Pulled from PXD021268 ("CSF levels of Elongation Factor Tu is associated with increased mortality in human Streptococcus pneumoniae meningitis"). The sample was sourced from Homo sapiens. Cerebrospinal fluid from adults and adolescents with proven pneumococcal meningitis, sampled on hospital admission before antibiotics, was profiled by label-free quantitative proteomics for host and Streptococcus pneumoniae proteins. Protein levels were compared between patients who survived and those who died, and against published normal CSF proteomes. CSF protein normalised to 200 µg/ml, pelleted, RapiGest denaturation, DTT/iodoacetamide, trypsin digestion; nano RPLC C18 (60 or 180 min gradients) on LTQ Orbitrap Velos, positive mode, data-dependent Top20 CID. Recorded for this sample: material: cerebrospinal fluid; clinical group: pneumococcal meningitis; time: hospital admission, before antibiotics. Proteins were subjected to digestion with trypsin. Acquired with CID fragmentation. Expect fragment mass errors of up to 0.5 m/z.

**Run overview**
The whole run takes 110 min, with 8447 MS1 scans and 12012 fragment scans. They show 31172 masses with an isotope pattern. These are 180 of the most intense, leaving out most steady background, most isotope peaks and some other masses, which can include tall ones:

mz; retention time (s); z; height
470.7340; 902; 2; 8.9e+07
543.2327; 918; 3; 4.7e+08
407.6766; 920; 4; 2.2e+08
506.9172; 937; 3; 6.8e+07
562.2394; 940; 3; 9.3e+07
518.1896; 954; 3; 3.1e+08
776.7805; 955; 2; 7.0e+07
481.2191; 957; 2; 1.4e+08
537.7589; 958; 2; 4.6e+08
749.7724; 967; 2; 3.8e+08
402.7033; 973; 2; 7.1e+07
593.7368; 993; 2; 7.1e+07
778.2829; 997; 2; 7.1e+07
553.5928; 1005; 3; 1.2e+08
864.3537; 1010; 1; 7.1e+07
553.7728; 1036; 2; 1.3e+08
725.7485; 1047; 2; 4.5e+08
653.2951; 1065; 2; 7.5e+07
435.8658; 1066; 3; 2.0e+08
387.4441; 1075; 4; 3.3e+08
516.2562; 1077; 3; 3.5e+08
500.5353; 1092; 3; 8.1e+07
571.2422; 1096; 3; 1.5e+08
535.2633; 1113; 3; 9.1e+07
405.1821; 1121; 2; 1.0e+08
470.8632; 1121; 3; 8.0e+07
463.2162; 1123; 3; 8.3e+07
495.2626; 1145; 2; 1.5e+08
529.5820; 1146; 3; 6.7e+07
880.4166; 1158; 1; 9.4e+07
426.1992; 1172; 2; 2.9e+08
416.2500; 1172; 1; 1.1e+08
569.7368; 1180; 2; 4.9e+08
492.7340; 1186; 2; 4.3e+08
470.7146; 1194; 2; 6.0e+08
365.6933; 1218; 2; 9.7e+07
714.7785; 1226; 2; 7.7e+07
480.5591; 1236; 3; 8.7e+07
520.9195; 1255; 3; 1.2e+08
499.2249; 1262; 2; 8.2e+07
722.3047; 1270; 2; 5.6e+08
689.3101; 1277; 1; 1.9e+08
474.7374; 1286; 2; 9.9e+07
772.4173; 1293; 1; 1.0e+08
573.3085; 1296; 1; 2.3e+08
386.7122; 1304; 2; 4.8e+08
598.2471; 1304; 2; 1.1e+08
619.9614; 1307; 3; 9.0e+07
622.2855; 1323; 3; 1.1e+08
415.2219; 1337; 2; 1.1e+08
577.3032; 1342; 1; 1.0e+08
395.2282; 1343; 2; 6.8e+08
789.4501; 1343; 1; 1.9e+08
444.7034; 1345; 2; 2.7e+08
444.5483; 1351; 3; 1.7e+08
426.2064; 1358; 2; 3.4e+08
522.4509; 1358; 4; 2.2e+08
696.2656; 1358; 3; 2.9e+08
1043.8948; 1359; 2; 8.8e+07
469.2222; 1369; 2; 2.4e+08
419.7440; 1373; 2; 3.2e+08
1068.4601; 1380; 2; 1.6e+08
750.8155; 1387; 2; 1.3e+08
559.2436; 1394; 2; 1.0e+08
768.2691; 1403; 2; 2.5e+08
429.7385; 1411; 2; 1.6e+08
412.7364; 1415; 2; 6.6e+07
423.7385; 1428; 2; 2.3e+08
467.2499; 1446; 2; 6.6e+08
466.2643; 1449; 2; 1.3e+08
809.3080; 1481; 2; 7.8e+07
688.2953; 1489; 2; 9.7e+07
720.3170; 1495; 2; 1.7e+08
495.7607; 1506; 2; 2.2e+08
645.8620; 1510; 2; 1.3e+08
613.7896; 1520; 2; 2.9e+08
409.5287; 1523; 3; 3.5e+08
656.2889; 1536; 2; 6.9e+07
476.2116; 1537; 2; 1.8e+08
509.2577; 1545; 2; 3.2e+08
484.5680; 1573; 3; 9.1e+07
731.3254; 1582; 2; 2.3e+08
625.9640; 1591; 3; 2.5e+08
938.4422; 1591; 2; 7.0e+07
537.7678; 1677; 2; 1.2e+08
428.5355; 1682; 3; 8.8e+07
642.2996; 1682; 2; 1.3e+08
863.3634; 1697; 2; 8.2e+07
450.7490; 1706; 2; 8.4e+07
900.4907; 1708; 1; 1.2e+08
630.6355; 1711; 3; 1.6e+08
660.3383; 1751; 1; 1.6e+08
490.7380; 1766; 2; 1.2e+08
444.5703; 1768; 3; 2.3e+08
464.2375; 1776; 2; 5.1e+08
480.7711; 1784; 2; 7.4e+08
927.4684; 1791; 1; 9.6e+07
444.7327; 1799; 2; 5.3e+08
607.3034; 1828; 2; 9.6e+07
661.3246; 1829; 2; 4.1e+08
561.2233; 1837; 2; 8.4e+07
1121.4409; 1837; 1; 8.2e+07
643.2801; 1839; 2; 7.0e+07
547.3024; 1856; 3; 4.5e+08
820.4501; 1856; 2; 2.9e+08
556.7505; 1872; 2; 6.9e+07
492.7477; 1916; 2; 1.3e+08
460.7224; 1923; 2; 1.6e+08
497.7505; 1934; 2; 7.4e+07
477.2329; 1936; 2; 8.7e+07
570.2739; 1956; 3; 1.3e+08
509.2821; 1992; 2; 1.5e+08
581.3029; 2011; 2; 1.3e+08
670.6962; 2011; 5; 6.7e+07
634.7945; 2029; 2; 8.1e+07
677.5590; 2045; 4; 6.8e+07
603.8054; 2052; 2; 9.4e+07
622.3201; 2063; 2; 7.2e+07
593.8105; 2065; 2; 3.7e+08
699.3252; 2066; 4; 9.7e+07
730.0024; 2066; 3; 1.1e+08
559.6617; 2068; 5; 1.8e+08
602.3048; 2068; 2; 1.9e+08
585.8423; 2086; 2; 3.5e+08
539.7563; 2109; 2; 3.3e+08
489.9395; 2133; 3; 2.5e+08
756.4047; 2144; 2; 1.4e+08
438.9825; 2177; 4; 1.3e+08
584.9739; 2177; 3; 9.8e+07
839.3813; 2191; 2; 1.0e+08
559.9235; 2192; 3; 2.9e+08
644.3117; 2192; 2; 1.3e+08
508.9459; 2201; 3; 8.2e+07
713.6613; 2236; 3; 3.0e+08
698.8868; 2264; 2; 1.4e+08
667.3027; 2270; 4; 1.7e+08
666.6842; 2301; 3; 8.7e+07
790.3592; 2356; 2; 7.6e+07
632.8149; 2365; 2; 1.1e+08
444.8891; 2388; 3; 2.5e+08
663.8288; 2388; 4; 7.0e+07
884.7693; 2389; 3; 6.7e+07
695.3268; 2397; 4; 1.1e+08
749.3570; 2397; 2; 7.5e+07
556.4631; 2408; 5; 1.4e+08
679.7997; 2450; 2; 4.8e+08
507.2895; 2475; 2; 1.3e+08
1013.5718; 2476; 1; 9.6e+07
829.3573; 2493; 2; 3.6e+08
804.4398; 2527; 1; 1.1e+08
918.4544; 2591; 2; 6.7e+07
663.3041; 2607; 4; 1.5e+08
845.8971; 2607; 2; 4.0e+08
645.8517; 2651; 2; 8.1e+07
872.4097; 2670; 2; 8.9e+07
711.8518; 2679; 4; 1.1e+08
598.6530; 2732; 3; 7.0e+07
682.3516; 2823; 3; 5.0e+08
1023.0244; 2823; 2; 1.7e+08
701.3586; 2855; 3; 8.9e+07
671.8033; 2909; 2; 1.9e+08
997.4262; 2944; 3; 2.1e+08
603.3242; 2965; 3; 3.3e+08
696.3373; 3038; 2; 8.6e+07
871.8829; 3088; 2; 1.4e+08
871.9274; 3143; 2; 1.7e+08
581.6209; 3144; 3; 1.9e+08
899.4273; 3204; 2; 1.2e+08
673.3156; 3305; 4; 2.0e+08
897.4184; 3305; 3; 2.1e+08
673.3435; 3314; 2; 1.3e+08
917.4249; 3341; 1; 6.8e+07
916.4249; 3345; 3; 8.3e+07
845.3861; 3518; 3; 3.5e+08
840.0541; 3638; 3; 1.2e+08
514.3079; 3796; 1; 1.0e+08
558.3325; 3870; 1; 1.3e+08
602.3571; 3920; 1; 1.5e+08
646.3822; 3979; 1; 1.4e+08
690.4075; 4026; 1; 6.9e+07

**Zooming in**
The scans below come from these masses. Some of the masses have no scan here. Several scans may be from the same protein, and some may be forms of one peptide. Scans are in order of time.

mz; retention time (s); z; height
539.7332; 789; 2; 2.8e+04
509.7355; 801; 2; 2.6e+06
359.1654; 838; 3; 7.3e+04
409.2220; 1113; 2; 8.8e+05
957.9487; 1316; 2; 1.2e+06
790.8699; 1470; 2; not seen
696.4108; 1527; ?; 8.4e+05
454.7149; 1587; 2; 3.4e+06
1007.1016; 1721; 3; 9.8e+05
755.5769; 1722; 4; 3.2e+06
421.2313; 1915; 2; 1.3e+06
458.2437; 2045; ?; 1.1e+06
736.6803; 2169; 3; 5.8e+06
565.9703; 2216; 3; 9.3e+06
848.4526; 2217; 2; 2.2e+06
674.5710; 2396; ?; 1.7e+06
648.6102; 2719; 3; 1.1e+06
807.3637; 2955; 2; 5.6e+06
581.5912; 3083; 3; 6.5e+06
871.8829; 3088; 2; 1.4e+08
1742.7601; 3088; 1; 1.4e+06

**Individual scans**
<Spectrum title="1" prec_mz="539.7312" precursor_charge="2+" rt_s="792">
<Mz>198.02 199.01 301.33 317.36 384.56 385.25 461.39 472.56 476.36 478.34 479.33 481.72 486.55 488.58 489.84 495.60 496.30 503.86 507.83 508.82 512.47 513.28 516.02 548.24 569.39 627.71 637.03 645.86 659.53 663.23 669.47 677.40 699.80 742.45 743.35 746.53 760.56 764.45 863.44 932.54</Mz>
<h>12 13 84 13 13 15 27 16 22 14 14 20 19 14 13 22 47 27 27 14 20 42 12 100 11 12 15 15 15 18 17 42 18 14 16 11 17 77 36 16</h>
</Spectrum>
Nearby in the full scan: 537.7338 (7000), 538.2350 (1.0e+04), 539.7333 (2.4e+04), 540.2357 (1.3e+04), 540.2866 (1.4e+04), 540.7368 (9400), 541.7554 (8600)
Leading candidate: QSVSESC(+57.02)PGK (firm, 99%)
Source protein: Histidine-rich glycoprotein (HRG, P04196)
What each peak is: y3 (301.33) | y4 (461.39) | y5 (548.24) | y6 (677.40) | y7 (764.45) | y8 (863.44) | b9 (932.54) | b4-NH3 (385.25) | b5-H2O (513.28)

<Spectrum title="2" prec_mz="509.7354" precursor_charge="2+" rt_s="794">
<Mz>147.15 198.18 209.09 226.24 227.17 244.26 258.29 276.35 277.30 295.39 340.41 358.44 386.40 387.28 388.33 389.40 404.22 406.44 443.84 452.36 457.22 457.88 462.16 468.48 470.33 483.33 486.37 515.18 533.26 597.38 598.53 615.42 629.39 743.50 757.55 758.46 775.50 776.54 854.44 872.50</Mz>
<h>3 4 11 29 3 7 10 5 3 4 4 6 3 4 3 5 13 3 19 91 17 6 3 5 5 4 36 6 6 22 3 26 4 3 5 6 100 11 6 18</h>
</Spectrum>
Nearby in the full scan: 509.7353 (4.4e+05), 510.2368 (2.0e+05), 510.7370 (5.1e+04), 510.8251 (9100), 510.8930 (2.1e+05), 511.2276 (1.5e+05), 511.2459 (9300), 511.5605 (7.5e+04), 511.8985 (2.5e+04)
Leading candidate: DKC(+57.02)EPLEK (firm, 99%)
Source protein: Alpha-1-acid glycoprotein 1 (ORM1, P02763) (or a close relative)
What each peak is: y1 (147.15) | y2 (276.35) | y3 (389.40) | y4 (486.37) | y5 (615.42) | y6 (775.50) | y7(2+) (452.36) | b2 (244.26) | b3 (404.22) | b4 (533.26) | b6 (743.50) | b7 (872.50) | y2-H2O (258.29) | y4-H2O (468.48) | y5-H2O (597.38) | y6-H2O (757.55) | y6-NH3 (758.46) | b2-H2O (226.24) | b3-H2O (386.40) | b3-NH3 (387.28) | b7-H2O (854.44) | y5-H2O+i (598.53) | y6+i (776.54)

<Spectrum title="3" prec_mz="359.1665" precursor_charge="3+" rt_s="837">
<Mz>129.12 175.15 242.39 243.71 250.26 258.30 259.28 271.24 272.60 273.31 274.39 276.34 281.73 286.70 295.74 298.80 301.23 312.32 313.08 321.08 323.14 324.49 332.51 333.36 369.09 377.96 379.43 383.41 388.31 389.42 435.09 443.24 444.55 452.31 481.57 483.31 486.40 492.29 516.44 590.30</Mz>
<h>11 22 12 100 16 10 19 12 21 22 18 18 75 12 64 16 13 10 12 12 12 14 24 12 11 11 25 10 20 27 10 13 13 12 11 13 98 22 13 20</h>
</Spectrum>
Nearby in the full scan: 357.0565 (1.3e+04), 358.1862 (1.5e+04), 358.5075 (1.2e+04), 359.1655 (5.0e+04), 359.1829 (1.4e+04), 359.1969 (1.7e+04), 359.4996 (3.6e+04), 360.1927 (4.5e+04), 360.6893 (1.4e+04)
Compared with scan 2, the neutral mass is about 57.02 Da heavier. Recurring here: that scan's y2, y3, y4 and y7(2+). Moved by the same mass: that scan's b2 to 301.23, b4 to 590.30.
Leading candidate: (+57.02)-DKC(+57.02)EPLEK (fair, 70%) / D(+57.02)KC(+57.02)EPLEK (speculative, 15%)
Source protein: Alpha-1-acid glycoprotein 1 (ORM1, P02763) (or a close relative)
What each peak is, assuming the first: y2 (276.34) | y3 (389.42) | y4 (486.40) | y4(2+) (243.71) | y6(2+) (388.31) | y7(2+) (452.31) | b2 (301.23) | b4 (590.30) | b4(2+) (295.74)

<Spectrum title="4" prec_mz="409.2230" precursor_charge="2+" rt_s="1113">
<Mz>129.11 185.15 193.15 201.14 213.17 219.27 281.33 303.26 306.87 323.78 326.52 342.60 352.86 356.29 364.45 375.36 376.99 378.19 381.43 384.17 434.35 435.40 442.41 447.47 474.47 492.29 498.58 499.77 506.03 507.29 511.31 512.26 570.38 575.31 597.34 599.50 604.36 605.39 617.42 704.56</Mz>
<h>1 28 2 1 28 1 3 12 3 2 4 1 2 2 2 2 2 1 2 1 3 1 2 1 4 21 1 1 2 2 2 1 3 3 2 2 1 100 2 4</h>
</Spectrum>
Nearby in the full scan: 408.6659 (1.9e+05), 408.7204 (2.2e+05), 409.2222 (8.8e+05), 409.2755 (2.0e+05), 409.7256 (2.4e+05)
Leading candidate: IVIGQC(+57.02)K (firm, 99%)
Source protein: Histidine-rich glycoprotein (HRG, P04196)
What each peak is: y4 (492.29) | y5 (605.39) | y5(2+) (303.26) | y6 (704.56) | y6(2+) (352.86) | b2 (213.17) | b3 (326.52) | a2 (185.15)

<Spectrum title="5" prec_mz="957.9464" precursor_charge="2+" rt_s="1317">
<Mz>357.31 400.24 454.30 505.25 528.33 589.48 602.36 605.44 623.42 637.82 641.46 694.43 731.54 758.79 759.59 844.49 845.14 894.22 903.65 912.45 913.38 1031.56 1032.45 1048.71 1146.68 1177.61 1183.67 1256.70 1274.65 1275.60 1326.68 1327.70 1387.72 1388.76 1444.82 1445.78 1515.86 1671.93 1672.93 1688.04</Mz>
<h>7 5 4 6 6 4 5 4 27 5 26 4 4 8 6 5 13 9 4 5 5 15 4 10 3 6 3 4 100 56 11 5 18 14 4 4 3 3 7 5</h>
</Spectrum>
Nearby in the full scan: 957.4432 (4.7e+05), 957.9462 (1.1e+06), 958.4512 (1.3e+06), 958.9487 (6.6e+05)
Leading candidate: (+57.02)-AVGDKLPEC(+57.02)EAVC(+57.02)GKPK (fair, 75%)
Source protein: Haptoglobin (HP, P00738) (or a close relative), if the peptide is right
What each peak is: y9 (1048.71) | y10 (1177.61) | y11 (1274.65) | y11(2+) (637.82) | y12 (1387.72) | y12(2+) (694.43) | y13 (1515.86) | y13(2+) (758.79) | y15(2+) (844.49) | y16(2+) (894.22) | b4 (400.24) | b5 (528.33) | b6 (641.46) | b12 (1326.68) | b15 (1671.93) | y9-NH3 (1031.56) | y11-H2O (1256.70) | b6-H2O (623.42) | y9-NH3+i (1032.45) | y11+i (1275.60) | b12+i (1327.70) | y12+i (1388.76)

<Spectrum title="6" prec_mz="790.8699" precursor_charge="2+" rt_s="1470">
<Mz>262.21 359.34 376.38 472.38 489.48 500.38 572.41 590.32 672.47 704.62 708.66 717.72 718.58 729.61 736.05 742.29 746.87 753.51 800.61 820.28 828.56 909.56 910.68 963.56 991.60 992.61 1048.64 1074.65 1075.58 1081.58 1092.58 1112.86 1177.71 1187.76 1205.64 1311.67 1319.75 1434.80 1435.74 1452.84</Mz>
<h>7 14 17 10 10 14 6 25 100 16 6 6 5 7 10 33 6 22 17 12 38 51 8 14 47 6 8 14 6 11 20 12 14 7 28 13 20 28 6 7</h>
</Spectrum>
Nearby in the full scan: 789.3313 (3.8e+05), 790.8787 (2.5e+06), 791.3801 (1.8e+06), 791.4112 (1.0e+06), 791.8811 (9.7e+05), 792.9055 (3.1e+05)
Leading candidate: LRTEGDGVYTLNNE (good, 90%)
Source protein: Haptoglobin (HP, P00738)
What each peak is: y2 (262.21) | y3 (376.38) | y4 (489.48) | y5 (590.32) | y6 (753.51) | y8 (909.56) | y10 (1081.58) | y12 (1311.67) | b4 (500.38) | b6 (672.47) | b7 (729.61) | b8 (828.56) | b9 (991.60) | b10 (1092.58) | b11 (1205.64) | b12 (1319.75) | y5-H2O (572.41) | b10-H2O (1074.65) | b11-H2O (1187.76) | a4 (472.38) | a8 (800.61) | a9 (963.56) | a11 (1177.71) | y8+i (910.68) | b9+i (992.61)

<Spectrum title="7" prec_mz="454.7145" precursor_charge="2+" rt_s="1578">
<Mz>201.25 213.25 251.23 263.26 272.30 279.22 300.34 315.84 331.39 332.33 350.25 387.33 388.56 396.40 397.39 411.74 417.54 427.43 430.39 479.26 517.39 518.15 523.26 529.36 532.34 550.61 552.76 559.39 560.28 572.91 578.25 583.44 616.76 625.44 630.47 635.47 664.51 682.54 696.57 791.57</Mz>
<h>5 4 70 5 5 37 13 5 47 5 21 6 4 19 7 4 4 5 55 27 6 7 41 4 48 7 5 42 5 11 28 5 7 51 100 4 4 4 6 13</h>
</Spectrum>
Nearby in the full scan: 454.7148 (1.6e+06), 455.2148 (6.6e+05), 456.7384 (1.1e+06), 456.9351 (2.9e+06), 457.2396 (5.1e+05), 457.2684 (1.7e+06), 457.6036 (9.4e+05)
Leading candidate: DYAEVGRV (firm, 99%)
Source protein: Haptoglobin (HP, P00738)
What each peak is: y3 (331.39) | y4 (430.39) | y5 (559.39) | y6 (630.47) | y6(2+) (315.84) | b2 (279.22) | b3 (350.25) | b4 (479.26) | b5 (578.25) | b6 (635.47) | b7 (791.57) | b7(2+) (396.40) | a2 (251.23)

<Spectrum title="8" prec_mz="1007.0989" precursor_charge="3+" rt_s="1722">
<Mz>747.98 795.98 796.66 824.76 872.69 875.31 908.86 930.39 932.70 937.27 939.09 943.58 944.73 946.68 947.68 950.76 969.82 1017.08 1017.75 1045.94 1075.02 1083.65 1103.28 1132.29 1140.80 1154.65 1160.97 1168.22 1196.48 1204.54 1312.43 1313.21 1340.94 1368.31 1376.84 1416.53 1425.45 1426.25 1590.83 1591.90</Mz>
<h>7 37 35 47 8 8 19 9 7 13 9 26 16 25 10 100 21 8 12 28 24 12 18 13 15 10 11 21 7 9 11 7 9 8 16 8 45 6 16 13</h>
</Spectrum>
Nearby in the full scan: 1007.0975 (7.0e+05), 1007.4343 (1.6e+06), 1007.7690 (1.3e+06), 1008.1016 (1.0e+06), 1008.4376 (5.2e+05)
Leading candidate: (+57.02)-LPEC(+57.02)EADDGC(+57.02)PKPPEIAHGYVEHSVR (speculative, 25%) / LPEC(+57.02)EADDGC(+57.02)PK(+57.02)PPEIAHGYVEHSVR (speculative, 5%)
Source protein: Haptoglobin (HP, P00738), if the peptide is right
What each peak is, assuming the first: y8 (946.68) | y9 (1083.65) | y10 (1154.65) | y14 (1590.83) | y14(2+) (795.98) | y16(2+) (908.86) | y18(2+) (1017.08) | y20(2+) (1132.29) | y23(2+) (1312.43) | y23(3+) (875.31) | y24(2+) (1376.84) | y25(2+) (1425.45) | y25(3+) (950.76) | b10 (1204.54) | y8+i (947.68) | y14+i (1591.90)

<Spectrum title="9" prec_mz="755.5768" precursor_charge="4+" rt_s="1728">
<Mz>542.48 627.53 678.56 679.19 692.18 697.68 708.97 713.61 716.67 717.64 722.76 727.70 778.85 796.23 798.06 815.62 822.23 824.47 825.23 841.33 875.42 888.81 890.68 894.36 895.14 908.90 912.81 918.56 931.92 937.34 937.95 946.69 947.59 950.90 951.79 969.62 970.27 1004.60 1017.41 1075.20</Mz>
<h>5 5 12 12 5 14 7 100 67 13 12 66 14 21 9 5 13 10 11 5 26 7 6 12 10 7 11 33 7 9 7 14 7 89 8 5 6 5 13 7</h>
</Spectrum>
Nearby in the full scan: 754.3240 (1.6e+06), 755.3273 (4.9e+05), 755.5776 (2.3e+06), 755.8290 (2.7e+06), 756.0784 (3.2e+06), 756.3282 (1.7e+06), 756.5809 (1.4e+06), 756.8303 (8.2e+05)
Leading candidate: unknown

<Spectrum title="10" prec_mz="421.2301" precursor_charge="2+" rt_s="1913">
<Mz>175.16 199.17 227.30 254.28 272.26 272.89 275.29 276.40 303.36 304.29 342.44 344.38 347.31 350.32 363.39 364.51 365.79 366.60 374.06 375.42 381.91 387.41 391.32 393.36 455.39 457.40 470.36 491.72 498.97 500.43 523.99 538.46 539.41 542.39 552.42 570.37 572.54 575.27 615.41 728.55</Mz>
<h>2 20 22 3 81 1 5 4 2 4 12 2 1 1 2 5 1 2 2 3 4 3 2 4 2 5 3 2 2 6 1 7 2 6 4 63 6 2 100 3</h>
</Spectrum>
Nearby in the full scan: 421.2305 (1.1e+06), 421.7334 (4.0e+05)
Leading candidate: LLDLDPR (firm, 99%)
Source protein: Cathelicidin antimicrobial peptide (CAMP, P49913)
What each peak is: y1 (175.16) | y2 (272.26) | y3 (387.41) | y4 (500.43) | y5 (615.41) | y6 (728.55) | b2 (227.30) | b3 (342.44) | b4 (455.39) | b5 (570.37) | y2-H2O (254.28) | b5-H2O (552.42) | a2 (199.17) | a5 (542.39)

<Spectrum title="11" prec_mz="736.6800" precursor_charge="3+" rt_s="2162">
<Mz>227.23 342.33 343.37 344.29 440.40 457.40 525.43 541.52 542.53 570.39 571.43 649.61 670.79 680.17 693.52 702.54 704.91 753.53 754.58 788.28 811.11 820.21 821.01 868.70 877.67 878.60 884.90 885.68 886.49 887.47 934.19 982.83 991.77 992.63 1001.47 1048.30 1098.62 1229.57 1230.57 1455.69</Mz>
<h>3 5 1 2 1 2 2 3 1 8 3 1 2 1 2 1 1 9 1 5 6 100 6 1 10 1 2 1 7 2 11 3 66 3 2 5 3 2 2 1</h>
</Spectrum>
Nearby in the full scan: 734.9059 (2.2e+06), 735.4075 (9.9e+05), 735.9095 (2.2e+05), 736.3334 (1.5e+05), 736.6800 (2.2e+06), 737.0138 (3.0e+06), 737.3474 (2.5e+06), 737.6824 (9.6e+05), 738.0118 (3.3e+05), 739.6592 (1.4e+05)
Against scan 10, the neutral mass is about 1366.57 Da heavier. Shared peaks include that scan's b2, b3 and b5.
Leading candidate: LLDLDPRPTM(+15.99)DGDPDTPKPV (firm, 98%)
Source protein: Cathelicidin antimicrobial peptide (CAMP, P49913)
What each peak is: y4 (440.40) | y5 (541.52) | y7 (753.53) | y15(2+) (820.21) | y16(2+) (877.67) | y17(2+) (934.19) | y18(2+) (991.77) | y19(2+) (1048.30) | b2 (227.23) | b3 (342.33) | b5 (570.39) | y15-H2O(2+) (811.11) | y5+i (542.53) | b5+i (571.43) | y7+i (754.58)

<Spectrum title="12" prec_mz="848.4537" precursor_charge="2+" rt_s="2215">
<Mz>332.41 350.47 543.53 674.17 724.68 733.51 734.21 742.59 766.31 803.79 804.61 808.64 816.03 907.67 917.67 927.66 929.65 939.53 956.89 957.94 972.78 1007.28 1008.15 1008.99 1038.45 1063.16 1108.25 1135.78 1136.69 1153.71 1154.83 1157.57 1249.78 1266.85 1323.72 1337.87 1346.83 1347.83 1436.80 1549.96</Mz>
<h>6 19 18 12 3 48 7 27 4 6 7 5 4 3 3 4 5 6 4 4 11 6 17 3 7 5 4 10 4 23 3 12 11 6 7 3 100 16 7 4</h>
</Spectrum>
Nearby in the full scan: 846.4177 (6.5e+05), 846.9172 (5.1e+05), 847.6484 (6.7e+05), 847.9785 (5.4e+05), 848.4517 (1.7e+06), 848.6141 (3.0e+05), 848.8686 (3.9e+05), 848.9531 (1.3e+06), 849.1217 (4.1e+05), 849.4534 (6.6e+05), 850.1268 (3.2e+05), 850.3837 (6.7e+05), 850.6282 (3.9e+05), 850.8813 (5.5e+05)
Leading candidate: VLHPNYSQVDIGLIK (firm, 99%)
Source protein: Haptoglobin (HP, P00738)
What each peak is: y5 (543.53) | y9 (972.78) | y10 (1135.78) | y11 (1249.78) | y12 (1346.83) | y12(2+) (674.17) | y13(2+) (742.59) | b3 (350.47) | b6 (724.68) | b8 (939.53) | b9 (1038.45) | b10 (1153.71) | b11 (1266.85) | b12 (1323.72) | b13 (1436.80) | b14 (1549.96) | y13-H2O(2+) (733.51) | b3-H2O (332.41) | b10+i (1154.83) | y12+i (1347.83)

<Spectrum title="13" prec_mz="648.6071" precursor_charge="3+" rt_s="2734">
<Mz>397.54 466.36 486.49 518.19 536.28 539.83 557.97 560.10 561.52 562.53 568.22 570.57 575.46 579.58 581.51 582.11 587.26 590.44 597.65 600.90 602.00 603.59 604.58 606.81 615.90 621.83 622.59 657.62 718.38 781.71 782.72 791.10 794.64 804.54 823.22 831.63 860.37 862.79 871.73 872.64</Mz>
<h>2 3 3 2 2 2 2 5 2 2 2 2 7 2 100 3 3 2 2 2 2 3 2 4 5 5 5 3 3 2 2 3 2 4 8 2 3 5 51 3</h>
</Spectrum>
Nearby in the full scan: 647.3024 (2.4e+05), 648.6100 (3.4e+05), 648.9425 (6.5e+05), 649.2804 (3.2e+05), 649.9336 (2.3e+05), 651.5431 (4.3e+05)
Leading candidate: not identified

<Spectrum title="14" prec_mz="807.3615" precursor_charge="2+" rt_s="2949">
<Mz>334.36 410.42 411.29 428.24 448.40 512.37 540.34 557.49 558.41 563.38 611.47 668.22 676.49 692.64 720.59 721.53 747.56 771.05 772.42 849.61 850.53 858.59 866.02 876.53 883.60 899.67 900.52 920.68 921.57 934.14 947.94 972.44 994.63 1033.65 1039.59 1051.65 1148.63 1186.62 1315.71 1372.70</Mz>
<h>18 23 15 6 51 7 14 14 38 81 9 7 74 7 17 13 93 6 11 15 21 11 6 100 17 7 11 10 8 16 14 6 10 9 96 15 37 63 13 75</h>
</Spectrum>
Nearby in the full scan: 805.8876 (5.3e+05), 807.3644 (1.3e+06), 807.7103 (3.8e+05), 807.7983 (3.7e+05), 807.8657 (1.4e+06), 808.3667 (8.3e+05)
Leading candidate: QLGEFYEALDC(+57.02)LR (firm, 99%)
Source protein: Alpha-1-acid glycoprotein 1 (ORM1, P02763)
What each peak is: y3 (448.40) | y4 (563.38) | y5 (676.49) | y6 (747.56) | y7 (876.53) | y8 (1039.59) | y9 (1186.62) | y10 (1315.71) | y11 (1372.70) | b4 (428.24) | b9 (1051.65) | y7-H2O (858.59) | b4-H2O (410.42) | b5-H2O (557.49) | b5-NH3 (558.41) | b7-H2O (849.61) | b7-NH3 (850.53) | b9-H2O (1033.65) | b10-H2O (1148.63)

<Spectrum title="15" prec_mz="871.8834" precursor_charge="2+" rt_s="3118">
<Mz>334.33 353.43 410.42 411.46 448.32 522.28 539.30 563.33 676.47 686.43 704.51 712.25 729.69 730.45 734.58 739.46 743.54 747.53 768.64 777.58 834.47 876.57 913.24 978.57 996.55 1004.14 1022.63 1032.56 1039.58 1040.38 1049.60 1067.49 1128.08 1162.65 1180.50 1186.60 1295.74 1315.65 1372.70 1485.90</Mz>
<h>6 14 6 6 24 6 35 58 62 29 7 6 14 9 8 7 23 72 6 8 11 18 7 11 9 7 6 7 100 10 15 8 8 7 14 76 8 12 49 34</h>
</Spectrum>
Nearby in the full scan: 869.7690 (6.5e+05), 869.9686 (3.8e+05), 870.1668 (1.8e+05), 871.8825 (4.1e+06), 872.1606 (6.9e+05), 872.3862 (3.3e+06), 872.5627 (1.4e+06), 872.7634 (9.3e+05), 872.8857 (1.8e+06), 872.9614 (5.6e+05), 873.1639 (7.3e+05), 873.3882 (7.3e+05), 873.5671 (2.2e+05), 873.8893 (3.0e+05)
Against scan 14, the neutral mass is about 129.04 Da heavier. The peaks in common include that scan's y4, y5, y6, y7, y8, y9, y10 and y11. Moved by the same mass: scan 14's b9 to 1180.50 (b10 here).
Leading candidate: EQLGEFYEALDC(+57.02)LR (firm, 99%)
Source protein: Alpha-1-acid glycoprotein 1 (ORM1, P02763)
What each peak is: y3 (448.32) | y4 (563.33) | y5 (676.47) | y6 (747.53) | y7 (876.57) | y8 (1039.58) | y9 (1186.60) | y10 (1315.65) | y11 (1372.70) | y12 (1485.90) | y12(2+) (743.54) | b6 (704.51) | b8 (996.55) | b9 (1067.49) | b10 (1180.50) | b11 (1295.74) | y8-NH3 (1022.63) | y12-H2O(2+) (734.58) | b4-H2O (410.42) | b4-NH3 (411.46) | b5-H2O (539.30) | b6-H2O (686.43) | b8-H2O (978.57) | b9-H2O (1049.60) | b10-H2O (1162.65)

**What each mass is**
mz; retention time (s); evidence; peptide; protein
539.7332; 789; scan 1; QSVSESC(+57.02)PGK; HRG
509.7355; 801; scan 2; DKC(+57.02)EPLEK; ORM1 (or a close relative)
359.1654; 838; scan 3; (+57.02)-DKC(+57.02)EPLEK (site uncertain); ORM1 (or a close relative)
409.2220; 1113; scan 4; IVIGQC(+57.02)K; HRG
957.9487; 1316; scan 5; (+57.02)-AVGDKLPEC(+57.02)EAVC(+57.02)GKPK (uncertain); HP (or a close relative), if the peptide is right
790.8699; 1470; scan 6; LRTEGDGVYTLNNE; HP
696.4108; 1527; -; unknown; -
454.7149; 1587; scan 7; DYAEVGRV; HP
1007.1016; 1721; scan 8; (+57.02)-LPEC(+57.02)EADDGC(+57.02)PKPPEIAHGYVEHSVR (only a guess); HP, if the peptide is right
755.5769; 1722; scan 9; unknown; -
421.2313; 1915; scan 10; LLDLDPR; CAMP
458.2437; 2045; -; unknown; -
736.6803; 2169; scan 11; LLDLDPRPTM(+15.99)DGDPDTPKPV; CAMP
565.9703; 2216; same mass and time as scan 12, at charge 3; VLHPNYSQVDIGLIK; HP
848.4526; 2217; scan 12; VLHPNYSQVDIGLIK; HP
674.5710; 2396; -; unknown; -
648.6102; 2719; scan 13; unknown; -
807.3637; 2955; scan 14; QLGEFYEALDC(+57.02)LR; ORM1
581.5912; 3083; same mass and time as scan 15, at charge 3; EQLGEFYEALDC(+57.02)LR; ORM1
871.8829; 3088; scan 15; EQLGEFYEALDC(+57.02)LR; ORM1
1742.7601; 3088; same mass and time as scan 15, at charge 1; EQLGEFYEALDC(+57.02)LR; ORM1

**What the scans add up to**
- Scans 1 and 4: 2 peptides of Histidine-rich glycoprotein (HRG, P04196). These scans cover residues 100-106 and 498-507 of its 525 residues.
- Scans 2, 3, 14 and 15: 3 peptides of Alpha-1-acid glycoprotein 1 (ORM1, P02763). These scans cover residues 154-167 and 181-188 of its 201 residues. 1 of the peptides could also come from a close relative.
- Scans 6, 7 and 12: 3 peptides of Haptoglobin (HP, P00738). These scans cover residues 117-130, 237-251 and 271-278 of its 406 residues. Scans 5 and 8 may belong here too.
- Scans 10 and 11: 2 peptides of Cathelicidin antimicrobial peptide (CAMP, P49913). These scans cover residues 58-77 of its 170 residues.